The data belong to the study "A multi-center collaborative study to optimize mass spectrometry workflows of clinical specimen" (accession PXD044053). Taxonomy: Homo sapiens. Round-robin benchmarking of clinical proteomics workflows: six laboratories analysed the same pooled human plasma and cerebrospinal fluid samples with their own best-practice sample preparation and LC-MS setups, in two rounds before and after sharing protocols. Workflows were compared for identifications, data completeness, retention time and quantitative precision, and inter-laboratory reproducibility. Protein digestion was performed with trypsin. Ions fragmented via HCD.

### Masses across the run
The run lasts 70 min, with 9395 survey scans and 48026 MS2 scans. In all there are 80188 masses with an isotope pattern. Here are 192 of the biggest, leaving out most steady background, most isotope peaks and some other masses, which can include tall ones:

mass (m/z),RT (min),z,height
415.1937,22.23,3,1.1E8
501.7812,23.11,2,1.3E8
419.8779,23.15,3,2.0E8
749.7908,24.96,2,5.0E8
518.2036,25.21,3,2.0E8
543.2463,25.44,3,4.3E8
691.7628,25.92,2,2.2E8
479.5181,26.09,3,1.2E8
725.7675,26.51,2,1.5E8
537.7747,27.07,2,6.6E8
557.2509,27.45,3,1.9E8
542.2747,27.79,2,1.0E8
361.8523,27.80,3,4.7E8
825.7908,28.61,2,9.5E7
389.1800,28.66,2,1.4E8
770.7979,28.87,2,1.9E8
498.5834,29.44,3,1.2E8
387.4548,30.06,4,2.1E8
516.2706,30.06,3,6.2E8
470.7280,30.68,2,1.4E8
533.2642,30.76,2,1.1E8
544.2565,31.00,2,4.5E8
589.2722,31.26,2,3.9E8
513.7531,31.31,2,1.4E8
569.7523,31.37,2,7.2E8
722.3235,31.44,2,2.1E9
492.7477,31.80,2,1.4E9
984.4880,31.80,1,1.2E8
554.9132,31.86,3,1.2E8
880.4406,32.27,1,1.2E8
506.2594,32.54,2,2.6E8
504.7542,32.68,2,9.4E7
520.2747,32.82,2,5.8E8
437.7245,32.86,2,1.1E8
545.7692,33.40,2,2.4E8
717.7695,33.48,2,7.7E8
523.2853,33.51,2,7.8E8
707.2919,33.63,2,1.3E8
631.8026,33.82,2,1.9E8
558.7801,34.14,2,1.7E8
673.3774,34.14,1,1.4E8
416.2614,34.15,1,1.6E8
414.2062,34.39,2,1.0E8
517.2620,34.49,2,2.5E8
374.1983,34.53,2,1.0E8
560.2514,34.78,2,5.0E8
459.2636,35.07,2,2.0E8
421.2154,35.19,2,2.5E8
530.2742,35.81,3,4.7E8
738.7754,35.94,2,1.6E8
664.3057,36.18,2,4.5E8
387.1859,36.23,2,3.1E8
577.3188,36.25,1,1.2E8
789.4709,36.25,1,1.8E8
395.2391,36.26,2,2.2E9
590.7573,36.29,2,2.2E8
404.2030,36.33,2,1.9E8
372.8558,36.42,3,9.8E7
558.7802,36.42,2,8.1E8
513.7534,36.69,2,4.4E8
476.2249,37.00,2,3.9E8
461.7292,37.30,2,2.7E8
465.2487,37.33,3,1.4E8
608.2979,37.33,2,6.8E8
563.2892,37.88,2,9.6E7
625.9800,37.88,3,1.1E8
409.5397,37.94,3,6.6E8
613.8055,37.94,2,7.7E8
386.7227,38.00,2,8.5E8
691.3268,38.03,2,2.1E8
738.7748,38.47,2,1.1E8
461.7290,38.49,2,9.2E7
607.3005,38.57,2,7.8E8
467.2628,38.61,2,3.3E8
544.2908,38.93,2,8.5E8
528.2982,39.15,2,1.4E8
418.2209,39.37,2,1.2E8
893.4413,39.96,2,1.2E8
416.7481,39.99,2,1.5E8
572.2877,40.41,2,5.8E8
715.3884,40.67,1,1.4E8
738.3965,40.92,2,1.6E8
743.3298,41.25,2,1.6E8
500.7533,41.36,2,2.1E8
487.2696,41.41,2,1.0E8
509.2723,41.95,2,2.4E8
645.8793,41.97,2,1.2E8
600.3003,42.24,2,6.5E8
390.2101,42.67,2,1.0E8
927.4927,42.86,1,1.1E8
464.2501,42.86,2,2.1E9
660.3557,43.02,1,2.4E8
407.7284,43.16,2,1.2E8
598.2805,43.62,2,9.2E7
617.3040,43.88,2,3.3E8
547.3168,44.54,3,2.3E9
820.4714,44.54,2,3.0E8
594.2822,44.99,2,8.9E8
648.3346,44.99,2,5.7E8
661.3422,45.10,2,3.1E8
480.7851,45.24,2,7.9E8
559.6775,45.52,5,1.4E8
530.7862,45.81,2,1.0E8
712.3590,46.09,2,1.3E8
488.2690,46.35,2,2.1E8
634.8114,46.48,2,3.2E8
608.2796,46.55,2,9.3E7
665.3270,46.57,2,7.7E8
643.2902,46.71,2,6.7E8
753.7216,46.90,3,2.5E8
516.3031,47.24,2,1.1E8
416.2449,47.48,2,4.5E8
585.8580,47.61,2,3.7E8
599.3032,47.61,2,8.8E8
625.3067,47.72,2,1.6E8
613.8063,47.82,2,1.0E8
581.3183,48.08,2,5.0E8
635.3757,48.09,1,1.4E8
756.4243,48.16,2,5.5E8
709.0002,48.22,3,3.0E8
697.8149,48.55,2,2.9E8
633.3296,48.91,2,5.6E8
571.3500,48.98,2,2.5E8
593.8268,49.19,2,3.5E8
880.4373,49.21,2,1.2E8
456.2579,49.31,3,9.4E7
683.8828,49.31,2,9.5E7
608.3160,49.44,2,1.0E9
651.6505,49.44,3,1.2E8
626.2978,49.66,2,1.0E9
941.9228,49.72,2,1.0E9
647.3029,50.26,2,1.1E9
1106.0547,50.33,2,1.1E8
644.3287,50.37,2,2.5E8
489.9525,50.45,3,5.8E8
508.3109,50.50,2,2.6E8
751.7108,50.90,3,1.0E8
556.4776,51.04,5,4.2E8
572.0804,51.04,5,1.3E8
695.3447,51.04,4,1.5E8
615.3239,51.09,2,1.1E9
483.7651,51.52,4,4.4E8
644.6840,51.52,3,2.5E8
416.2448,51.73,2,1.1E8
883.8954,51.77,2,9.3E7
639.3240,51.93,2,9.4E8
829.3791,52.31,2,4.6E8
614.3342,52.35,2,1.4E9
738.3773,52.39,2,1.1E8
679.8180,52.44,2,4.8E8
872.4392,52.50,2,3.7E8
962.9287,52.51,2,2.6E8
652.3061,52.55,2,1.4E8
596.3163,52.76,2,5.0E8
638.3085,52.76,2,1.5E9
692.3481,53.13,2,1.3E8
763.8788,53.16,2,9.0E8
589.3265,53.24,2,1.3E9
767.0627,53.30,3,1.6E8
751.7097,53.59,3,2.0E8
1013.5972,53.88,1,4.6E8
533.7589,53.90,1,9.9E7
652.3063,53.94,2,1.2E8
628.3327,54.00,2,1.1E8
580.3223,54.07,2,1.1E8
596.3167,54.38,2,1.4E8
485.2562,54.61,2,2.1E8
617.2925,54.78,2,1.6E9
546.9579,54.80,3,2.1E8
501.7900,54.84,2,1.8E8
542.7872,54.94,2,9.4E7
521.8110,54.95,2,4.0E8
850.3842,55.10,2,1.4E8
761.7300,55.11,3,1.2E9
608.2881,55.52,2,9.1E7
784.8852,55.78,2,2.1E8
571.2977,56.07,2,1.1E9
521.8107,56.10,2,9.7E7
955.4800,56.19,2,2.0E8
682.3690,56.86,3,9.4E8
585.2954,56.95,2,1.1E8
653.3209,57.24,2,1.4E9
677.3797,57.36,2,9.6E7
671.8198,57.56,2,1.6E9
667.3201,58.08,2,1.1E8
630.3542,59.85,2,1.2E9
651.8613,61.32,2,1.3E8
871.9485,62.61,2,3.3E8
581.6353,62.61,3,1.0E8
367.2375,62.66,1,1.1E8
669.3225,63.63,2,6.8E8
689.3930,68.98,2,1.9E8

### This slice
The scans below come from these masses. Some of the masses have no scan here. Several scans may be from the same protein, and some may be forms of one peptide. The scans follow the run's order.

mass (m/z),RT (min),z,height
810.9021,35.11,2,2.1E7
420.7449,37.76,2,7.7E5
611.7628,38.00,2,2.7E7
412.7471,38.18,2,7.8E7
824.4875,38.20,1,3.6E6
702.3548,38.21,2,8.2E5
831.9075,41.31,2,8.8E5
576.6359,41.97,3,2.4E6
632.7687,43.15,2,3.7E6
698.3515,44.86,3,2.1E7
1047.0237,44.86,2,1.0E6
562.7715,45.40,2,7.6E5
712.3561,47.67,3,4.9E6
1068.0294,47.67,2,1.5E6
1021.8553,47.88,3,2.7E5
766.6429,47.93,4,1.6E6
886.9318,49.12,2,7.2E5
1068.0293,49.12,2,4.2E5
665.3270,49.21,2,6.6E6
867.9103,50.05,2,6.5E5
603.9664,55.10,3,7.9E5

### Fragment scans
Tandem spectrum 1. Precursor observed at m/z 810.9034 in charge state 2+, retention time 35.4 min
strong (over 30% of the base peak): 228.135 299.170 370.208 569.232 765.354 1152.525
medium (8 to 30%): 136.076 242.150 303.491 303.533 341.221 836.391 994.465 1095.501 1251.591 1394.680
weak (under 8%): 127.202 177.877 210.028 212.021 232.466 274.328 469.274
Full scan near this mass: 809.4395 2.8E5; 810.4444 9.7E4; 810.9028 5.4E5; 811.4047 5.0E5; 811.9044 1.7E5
Marked peaks: {"569.232": "y5", "765.354": "y7", "836.391": "y8", "994.465": "y10", "1095.501": "y11", "1152.525": "y12", "1251.591": "y13", "228.135": "b2", "299.170": "b3", "370.208": "b4", "469.274": "b5", "242.150": "AAV internal"}
Leading candidate: VQAAVGTSAAPVPSDNH
P(correct): 0.99
From: Apolipoprotein E (APOE, P02649)

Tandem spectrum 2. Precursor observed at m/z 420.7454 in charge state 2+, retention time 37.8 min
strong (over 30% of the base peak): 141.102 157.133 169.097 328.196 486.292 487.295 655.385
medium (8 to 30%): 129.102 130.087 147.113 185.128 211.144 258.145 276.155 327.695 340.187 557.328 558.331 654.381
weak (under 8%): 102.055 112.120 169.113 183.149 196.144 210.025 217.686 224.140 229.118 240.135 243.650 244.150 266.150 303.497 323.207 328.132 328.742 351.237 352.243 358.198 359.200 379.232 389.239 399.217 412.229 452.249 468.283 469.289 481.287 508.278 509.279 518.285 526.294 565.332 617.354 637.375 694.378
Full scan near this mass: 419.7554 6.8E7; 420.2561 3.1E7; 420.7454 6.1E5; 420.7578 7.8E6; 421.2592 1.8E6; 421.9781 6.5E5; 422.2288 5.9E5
Marked peaks: no assignments
Leading candidate: none found

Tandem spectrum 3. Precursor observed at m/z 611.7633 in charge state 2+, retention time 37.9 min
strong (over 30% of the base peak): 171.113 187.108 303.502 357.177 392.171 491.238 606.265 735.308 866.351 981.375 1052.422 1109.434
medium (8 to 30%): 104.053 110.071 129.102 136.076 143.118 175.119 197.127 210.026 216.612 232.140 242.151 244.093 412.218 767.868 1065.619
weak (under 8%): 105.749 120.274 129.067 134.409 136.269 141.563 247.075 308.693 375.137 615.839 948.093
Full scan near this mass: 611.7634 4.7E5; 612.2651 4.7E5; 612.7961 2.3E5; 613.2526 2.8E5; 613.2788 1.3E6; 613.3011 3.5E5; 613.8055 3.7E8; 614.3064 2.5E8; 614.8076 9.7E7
Marked peaks: {"175.119": "y1", "232.140": "y2", "392.171": "y3", "491.238": "y4", "606.265": "y5", "735.308": "y6", "866.351": "y7", "981.375": "y8", "1052.422": "y9", "1109.434": "y10", "171.113": "b2", "242.151": "b3", "357.177": "b4", "143.118": "a2", "129.067": "GA internal", "244.093": "GAD internal", "247.075": "DM internal", "104.053": "immonium M"}
Leading candidate: LGADMEDVC(+57.02)GR
P(correct): 0.99
From: Apolipoprotein E (APOE, P02649)

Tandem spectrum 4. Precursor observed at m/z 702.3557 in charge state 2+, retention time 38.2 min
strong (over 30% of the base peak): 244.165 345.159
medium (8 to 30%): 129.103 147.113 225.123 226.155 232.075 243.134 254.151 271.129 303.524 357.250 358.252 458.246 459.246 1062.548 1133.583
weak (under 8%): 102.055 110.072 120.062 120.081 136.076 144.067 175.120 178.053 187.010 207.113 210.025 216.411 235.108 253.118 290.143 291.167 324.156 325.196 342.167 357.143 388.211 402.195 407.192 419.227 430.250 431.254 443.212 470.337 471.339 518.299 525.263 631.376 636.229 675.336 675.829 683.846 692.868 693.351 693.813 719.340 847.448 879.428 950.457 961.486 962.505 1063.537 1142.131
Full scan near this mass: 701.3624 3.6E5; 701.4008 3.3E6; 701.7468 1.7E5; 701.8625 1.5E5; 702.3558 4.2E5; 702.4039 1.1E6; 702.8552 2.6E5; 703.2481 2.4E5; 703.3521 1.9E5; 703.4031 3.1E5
Marked peaks: {"147.113": "y1", "291.167": "y3", "419.227": "y4", "518.299": "y5", "631.376": "y6", "847.448": "y8", "961.486": "y9", "1062.548": "y10", "1133.583": "y11", "271.129": "b2", "342.167": "b3", "443.212": "b4", "129.103": "y1-H2O", "402.195": "y4-NH3", "253.118": "b2-H2O", "324.156": "b3-H2O", "144.067": "a1", "243.134": "a2", "693.351": "parent-H2O^2", "102.055": "immonium E"}
Leading candidate: (+42.01)-EVATNSELVQSGK
P(correct): 0.75
From: Keratin, type I cytoskeletal 14 (KRT14, P02533) (or a close relative), if the peptide is right

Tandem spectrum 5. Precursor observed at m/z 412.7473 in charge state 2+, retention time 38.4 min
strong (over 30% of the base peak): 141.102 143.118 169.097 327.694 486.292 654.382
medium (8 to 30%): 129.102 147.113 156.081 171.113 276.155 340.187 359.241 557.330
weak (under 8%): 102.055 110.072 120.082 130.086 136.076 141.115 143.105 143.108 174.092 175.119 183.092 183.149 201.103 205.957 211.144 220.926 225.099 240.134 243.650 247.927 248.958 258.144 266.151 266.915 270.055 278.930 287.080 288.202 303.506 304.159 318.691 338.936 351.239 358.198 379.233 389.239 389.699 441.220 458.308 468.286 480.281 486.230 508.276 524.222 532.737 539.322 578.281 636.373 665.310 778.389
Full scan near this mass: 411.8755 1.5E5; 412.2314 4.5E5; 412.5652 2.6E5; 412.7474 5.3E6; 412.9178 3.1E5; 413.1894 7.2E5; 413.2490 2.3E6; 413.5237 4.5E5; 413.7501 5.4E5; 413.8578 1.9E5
Marked peaks: {"147.113": "y1", "276.155": "y2", "389.239": "y3", "486.292": "y4", "243.650": "y4^2", "557.330": "y5", "654.382": "y6", "327.694": "y6^2", "171.113": "b2", "129.102": "y1-H2O", "130.086": "y1-NH3", "258.144": "y2-H2O", "468.286": "y4-H2O", "539.322": "y5-H2O", "636.373": "y6-H2O", "318.691": "y6-H2O^2", "143.118": "a2", "141.102": "PA-CO internal", "169.097": "PA internal", "183.149": "LP-CO internal", "211.144": "LP internal", "266.151": "PAP internal", "340.187": "PIE internal", "379.233": "LPAP internal", "508.276": "PAPIE internal", "102.055": "immonium E"}
Leading candidate: GLPAPIEK
P(correct): 0.99
From: Immunoglobulin heavy constant gamma 2 (IGHG2, P01859) (or a close relative)

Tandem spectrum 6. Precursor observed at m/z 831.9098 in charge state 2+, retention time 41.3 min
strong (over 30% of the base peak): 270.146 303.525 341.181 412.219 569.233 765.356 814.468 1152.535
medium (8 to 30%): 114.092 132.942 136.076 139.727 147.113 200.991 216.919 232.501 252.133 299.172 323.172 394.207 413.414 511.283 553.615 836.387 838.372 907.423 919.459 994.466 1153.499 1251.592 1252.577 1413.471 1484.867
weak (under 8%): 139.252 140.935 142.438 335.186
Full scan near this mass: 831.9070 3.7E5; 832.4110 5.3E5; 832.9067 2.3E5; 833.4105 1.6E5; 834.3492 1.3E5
Compared with scan 1, this peptide measures about 42.01 Da heavier. The peaks in common include scan 1's y5, y7, y8, y10, y12 and y13. Shifted by that mass: scan 1's b2 to 270.146, b3 to 341.181, b4 to 412.219, b5 to 511.283.
Marked peaks: {"569.233": "y5", "765.356": "y7", "836.387": "y8", "907.423": "y9", "994.466": "y10", "1152.535": "y12", "1251.592": "y13", "270.146": "b2", "341.181": "b3", "412.219": "b4", "511.283": "b5", "252.133": "b2-H2O", "323.172": "b3-H2O", "394.207": "b4-H2O", "114.092": "a1", "299.172": "AAVG internal"}
Leading candidate: (+42.01)-VQAAVGTSAAPVPSDNH
P(correct): 0.85
From: Apolipoprotein E (APOE, P02649)

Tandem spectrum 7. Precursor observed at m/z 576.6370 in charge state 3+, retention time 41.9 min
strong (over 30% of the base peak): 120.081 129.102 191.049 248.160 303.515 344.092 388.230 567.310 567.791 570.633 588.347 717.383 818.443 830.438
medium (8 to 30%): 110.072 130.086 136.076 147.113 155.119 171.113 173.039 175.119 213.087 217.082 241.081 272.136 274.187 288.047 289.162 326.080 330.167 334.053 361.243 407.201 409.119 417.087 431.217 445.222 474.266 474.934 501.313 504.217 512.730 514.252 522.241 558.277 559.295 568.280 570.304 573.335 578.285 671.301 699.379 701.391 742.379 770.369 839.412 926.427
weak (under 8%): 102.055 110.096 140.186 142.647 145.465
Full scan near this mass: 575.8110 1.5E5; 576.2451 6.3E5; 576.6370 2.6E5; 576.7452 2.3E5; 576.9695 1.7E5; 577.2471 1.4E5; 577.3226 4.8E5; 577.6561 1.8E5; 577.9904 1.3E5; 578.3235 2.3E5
Marked peaks: no assignments
Leading candidate: unassigned

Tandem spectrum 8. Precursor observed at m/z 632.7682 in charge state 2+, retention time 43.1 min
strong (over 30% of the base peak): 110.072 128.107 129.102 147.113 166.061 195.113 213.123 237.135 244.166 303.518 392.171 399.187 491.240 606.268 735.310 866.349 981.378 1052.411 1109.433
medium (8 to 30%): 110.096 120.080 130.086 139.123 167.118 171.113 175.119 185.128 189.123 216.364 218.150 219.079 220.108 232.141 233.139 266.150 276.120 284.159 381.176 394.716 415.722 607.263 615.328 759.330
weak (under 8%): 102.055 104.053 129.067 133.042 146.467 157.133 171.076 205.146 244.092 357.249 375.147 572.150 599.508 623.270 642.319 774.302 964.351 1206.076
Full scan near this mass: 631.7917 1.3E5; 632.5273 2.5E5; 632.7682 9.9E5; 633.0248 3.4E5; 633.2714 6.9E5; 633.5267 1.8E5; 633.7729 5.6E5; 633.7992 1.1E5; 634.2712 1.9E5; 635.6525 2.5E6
Compared with scan 3, the neutral mass is about 42.01 Da heavier. The peaks in common include scan 3's y3, y4, y5, y6, y7, y8, y9 and y10. Moved by the same mass: that scan's b2 to 213.123, b3 to 284.159, b4 to 399.187.
Marked peaks: {"175.119": "y1", "232.141": "y2", "392.171": "y3", "491.240": "y4", "606.268": "y5", "735.310": "y6", "866.349": "y7", "981.378": "y8", "1052.411": "y9", "1109.433": "y10", "213.123": "b2", "284.159": "b3", "399.187": "b4", "774.302": "b7", "375.147": "y3-NH3", "964.351": "y8-NH3", "195.113": "b2-H2O", "266.150": "b3-H2O", "381.176": "b4-H2O", "128.107": "a1", "185.128": "a2", "129.067": "GA internal", "244.092": "GAD internal", "102.055": "immonium E", "104.053": "immonium M", "133.042": "immonium C(cam)"}
Leading candidate: (+42.01)-LGADMEDVC(+57.02)GR
P(correct): 0.90
From: Apolipoprotein E (APOE, P02649)

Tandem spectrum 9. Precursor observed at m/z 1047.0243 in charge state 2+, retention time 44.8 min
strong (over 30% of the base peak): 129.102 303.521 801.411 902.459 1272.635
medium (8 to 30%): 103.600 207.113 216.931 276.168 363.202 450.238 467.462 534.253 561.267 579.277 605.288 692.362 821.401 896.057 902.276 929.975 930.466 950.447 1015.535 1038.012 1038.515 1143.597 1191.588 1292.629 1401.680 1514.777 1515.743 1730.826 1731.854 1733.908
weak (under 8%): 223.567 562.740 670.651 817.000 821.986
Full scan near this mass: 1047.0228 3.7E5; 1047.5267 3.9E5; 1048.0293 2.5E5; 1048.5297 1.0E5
Marked peaks: {"276.168": "y2", "534.253": "y4", "605.288": "y5", "801.411": "y7", "902.459": "y8", "1015.535": "y9", "1143.597": "y10", "1272.635": "y11", "1401.680": "y12", "1514.777": "y13", "1730.826": "y15", "929.975": "y16^2", "363.202": "b3", "450.238": "b4", "579.277": "b5", "692.362": "b6", "821.401": "b7", "950.447": "b8", "1191.588": "b10", "1292.629": "b11", "561.267": "b5-H2O", "207.113": "a2", "1038.012": "parent-H2O^2", "1038.515": "parent-NH3^2"}
Leading candidate: AYKSELEEQLTPVAEETR
P(correct): 0.99
From: Apolipoprotein E (APOE, P02649)

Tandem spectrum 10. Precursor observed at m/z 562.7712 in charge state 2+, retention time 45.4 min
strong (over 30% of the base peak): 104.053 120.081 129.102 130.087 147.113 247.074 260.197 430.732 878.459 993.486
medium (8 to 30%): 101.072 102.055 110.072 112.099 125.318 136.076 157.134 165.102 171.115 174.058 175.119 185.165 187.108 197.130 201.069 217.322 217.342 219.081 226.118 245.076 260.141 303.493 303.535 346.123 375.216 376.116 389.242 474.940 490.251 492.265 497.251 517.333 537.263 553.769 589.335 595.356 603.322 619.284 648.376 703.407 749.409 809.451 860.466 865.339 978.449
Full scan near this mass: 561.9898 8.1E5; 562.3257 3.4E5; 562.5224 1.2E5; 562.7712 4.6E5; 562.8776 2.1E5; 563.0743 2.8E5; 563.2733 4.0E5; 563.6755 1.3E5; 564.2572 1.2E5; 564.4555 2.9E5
Marked peaks: {"147.113": "y1", "260.197": "y2", "389.242": "y3", "517.333": "y4", "648.376": "y5", "749.409": "y6", "375.216": "y6^2", "878.459": "y7", "993.486": "y8", "497.251": "y8^2", "247.074": "b2", "376.116": "b3", "865.339": "b7", "129.102": "y1-H2O", "130.087": "y1-NH3", "860.466": "y7-H2O", "430.732": "y7-H2O^2", "219.081": "a2", "553.769": "parent-H2O^2", "245.076": "DE internal", "260.141": "MK internal", "346.123": "DET internal", "102.055": "immonium E", "104.053": "immonium M"}
Leading candidate: MDETMKELK
P(correct): 0.99
From: Apolipoprotein E (APOE, P02649)

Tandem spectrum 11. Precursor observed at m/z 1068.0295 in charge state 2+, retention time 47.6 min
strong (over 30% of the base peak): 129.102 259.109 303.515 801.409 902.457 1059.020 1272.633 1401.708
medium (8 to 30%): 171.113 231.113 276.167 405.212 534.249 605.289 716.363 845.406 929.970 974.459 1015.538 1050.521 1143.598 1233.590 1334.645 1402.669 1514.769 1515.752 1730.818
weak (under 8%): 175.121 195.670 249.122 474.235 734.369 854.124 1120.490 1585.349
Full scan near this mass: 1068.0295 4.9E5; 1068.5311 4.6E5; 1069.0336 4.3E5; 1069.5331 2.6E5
Compared with scan 9, this peptide measures about 42.01 Da heavier. The peaks in common include scan 9's y5, y7, y8, y9, y10, y11, y13 and y16^2. Shifted by that mass: scan 9's b3 to 405.212, b6 to 734.369, b10 to 1233.590, b11 to 1334.645.
Marked peaks: {"175.121": "y1", "276.167": "y2", "534.249": "y4", "605.289": "y5", "801.409": "y7", "902.457": "y8", "1015.538": "y9", "1143.598": "y10", "1272.633": "y11", "1514.769": "y13", "929.970": "y16^2", "405.212": "b3", "734.369": "b6", "1233.590": "b10", "1334.645": "b11", "716.363": "b12^2", "259.109": "b2-H2O", "474.235": "b4-H2O", "845.406": "b7-H2O", "974.459": "b8-H2O", "249.122": "a2", "1059.020": "parent-H2O^2", "171.113": "VA internal"}
Leading candidate: (+42.01)-AYKSELEEQLTPVAEETR
P(correct): 0.85
From: Apolipoprotein E (APOE, P02649)

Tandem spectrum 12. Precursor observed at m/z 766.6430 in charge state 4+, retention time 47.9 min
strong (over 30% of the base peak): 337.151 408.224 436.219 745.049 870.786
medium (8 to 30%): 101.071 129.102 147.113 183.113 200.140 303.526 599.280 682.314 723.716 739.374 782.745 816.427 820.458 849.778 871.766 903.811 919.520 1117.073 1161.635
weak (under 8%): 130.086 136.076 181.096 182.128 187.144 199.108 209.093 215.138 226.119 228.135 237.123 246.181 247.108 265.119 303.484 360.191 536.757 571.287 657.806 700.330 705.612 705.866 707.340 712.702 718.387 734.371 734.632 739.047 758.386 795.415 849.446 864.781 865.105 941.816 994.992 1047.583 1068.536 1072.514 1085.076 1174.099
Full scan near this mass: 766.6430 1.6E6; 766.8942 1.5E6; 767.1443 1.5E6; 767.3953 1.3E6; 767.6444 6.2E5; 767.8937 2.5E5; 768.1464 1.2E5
Marked peaks: {"147.113": "y1", "246.181": "y2", "820.458": "y7", "919.520": "y8", "1047.583": "y9", "1161.635": "y10", "1068.536": "y18^2", "712.702": "y18^3", "1117.073": "y19^2", "745.049": "y19^3", "782.745": "y20^3", "816.427": "y21^3", "870.786": "y22^3", "903.811": "y23^3", "129.102": "y1-H2O", "130.086": "y1-NH3", "1085.076": "y19-CH4SO^2", "209.093": "b2-H2O", "337.151": "b3-H2O", "436.219": "b4-H2O", "599.280": "b5-H2O", "700.330": "b6-H2O", "199.108": "a2", "187.144": "TL-CO internal", "200.140": "QV-CO internal", "215.138": "TL internal", "226.119": "PQ internal", "228.135": "QV internal", "237.123": "YT-CO internal", "247.108": "YT-H2O internal", "265.119": "YT internal", "101.071": "immonium Q", "136.076": "immonium Y"}
Leading candidate: EPQVYTLPPSREEM(+15.99)TKNQVSLTC(+57.02)LVK
P(correct): 0.90
From: Immunoglobulin heavy constant gamma 2 (IGHG2, P01859) (or a close relative)

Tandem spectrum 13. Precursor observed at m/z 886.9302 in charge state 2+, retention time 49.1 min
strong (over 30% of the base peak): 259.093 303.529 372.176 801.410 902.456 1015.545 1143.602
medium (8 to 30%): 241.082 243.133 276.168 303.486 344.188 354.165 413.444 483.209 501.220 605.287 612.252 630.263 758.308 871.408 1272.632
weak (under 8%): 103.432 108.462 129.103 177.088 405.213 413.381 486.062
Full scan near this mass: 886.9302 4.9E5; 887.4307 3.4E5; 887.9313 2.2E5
Compared with scan 11, the neutral mass is about 362.20 Da lighter. Recurring here: scan 11's y2, y5, y7, y8, y9, y10 and y11. Moved by the same mass: scan 11's b6 to 372.176 (b3 here), b10 to 871.408 (b7 here).
Marked peaks: {"276.168": "y2", "405.213": "y3", "605.287": "y5", "801.410": "y7", "902.456": "y8", "1015.545": "y9", "1143.602": "y10", "1272.632": "y11", "259.093": "b2", "372.176": "b3", "501.220": "b4", "630.263": "b5", "758.308": "b6", "871.408": "b7", "241.082": "b2-H2O", "354.165": "b3-H2O", "483.209": "b4-H2O", "612.252": "b5-H2O", "344.188": "a3", "243.133": "EL internal"}
Leading candidate: (+42.01)-SELEEQLTPVAEETR
P(correct): 0.85
From: Apolipoprotein E (APOE, P02649)

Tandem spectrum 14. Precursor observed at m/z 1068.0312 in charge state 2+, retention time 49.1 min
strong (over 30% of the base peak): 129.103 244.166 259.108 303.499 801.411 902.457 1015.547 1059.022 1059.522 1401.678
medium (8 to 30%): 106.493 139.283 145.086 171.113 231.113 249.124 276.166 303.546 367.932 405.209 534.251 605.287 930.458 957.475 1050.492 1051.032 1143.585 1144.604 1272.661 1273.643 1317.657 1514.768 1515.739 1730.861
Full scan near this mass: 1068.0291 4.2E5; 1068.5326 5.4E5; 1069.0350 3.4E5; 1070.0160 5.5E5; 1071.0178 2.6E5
Marked peaks: {"276.166": "y2", "534.251": "y4", "605.287": "y5", "801.411": "y7", "902.457": "y8", "1015.547": "y9", "1143.585": "y10", "1272.661": "y11", "1401.678": "y12", "1514.768": "y13", "405.209": "b3", "1730.861": "b15", "930.458": "b16^2", "1059.022": "parent-H2O^2", "1059.522": "parent-NH3^2", "171.113": "VA internal"}
Leading candidate: AYK(+42.01)SELEEQLTPVAEETR
P(correct): 0.45
Competing matches: (+42.01)-AYKSELEEQLTPVAEETR (0.40)
From: Apolipoprotein E (APOE, P02649)

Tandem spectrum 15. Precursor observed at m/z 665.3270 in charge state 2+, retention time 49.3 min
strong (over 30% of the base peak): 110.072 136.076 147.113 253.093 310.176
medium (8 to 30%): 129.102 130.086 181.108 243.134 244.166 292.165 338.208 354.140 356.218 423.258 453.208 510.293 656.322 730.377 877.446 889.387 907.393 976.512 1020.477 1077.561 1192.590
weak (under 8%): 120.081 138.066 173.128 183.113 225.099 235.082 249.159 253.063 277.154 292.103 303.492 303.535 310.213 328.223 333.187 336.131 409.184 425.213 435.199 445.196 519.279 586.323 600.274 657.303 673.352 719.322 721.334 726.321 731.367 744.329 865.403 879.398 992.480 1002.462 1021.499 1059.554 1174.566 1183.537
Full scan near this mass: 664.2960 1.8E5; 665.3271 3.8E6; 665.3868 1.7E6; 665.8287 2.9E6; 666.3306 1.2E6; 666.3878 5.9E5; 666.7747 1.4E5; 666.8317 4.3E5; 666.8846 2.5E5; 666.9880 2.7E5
Marked peaks: no assignments
Leading candidate: none found

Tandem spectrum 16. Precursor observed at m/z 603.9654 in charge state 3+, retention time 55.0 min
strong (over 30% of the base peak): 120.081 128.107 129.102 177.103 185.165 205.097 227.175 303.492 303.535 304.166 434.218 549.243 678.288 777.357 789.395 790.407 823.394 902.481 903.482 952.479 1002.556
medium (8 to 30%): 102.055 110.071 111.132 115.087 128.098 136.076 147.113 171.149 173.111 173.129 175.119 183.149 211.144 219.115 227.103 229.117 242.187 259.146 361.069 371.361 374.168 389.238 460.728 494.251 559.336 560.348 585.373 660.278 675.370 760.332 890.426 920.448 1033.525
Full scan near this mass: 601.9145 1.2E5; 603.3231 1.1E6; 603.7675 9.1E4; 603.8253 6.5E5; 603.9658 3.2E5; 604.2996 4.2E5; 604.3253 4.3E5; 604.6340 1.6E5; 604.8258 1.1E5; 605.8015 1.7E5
Marked peaks: {"175.119": "y1", "434.218": "y3", "549.243": "y4", "678.288": "y5", "777.357": "y6", "890.426": "y7", "494.251": "y8^2", "242.187": "b2", "823.394": "b6", "920.448": "b7", "460.728": "b7^2", "1033.525": "b8", "660.278": "y5-H2O", "760.332": "y6-NH3", "374.168": "FEP internal", "102.055": "immonium E", "120.081": "immonium F"}
Leading candidate: LKSW(+31.99)FEPLVEDMQR
P(correct): 0.85
From: Apolipoprotein E (APOE, P02649)

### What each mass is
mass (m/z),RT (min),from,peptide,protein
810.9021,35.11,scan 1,VQAAVGTSAAPVPSDNH,APOE
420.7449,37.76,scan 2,no label,-
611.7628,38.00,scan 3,LGADMEDVC(+57.02)GR,APOE
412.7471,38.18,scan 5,GLPAPIEK,IGHG2 (or a close relative)
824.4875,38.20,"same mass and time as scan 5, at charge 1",GLPAPIEK,IGHG2 (or a close relative)
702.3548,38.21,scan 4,(+42.01)-EVATNSELVQSGK (uncertain),"KRT14 (or a close relative), if the peptide is right"
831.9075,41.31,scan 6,(+42.01)-VQAAVGTSAAPVPSDNH,APOE
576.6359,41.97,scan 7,no label,-
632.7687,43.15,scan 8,(+42.01)-LGADMEDVC(+57.02)GR,APOE
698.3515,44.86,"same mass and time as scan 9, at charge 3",AYKSELEEQLTPVAEETR,APOE
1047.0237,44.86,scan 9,AYKSELEEQLTPVAEETR,APOE
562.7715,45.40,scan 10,MDETMKELK,APOE
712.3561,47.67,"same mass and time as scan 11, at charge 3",(+42.01)-AYKSELEEQLTPVAEETR,APOE
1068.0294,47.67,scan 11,(+42.01)-AYKSELEEQLTPVAEETR,APOE
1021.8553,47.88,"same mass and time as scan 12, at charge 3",EPQVYTLPPSREEM(+15.99)TKNQVSLTC(+57.02)LVK,IGHG2 (or a close relative)
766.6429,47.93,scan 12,EPQVYTLPPSREEM(+15.99)TKNQVSLTC(+57.02)LVK,IGHG2 (or a close relative)
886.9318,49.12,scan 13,(+42.01)-SELEEQLTPVAEETR,APOE
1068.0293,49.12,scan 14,AYK(+42.01)SELEEQLTPVAEETR (site uncertain),APOE
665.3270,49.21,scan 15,no label,-
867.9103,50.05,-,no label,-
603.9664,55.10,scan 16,LKSW(+31.99)FEPLVEDMQR,APOE

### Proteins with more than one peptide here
- Scans 1, 3, 6, 8, 9, 10, 11, 13, 14 and 16: 6 peptides of Apolipoprotein E (APOE, P02649). These scans cover residues 82-108, 122-132, 279-292 and 301-317 of its 317 residues.
- Scans 5 and 12: 2 peptides of Immunoglobulin heavy constant gamma 2 (IGHG2, P01859). These scans cover residues 206-213 and 224-249 of its 395 residues. Each could also come from a close relative.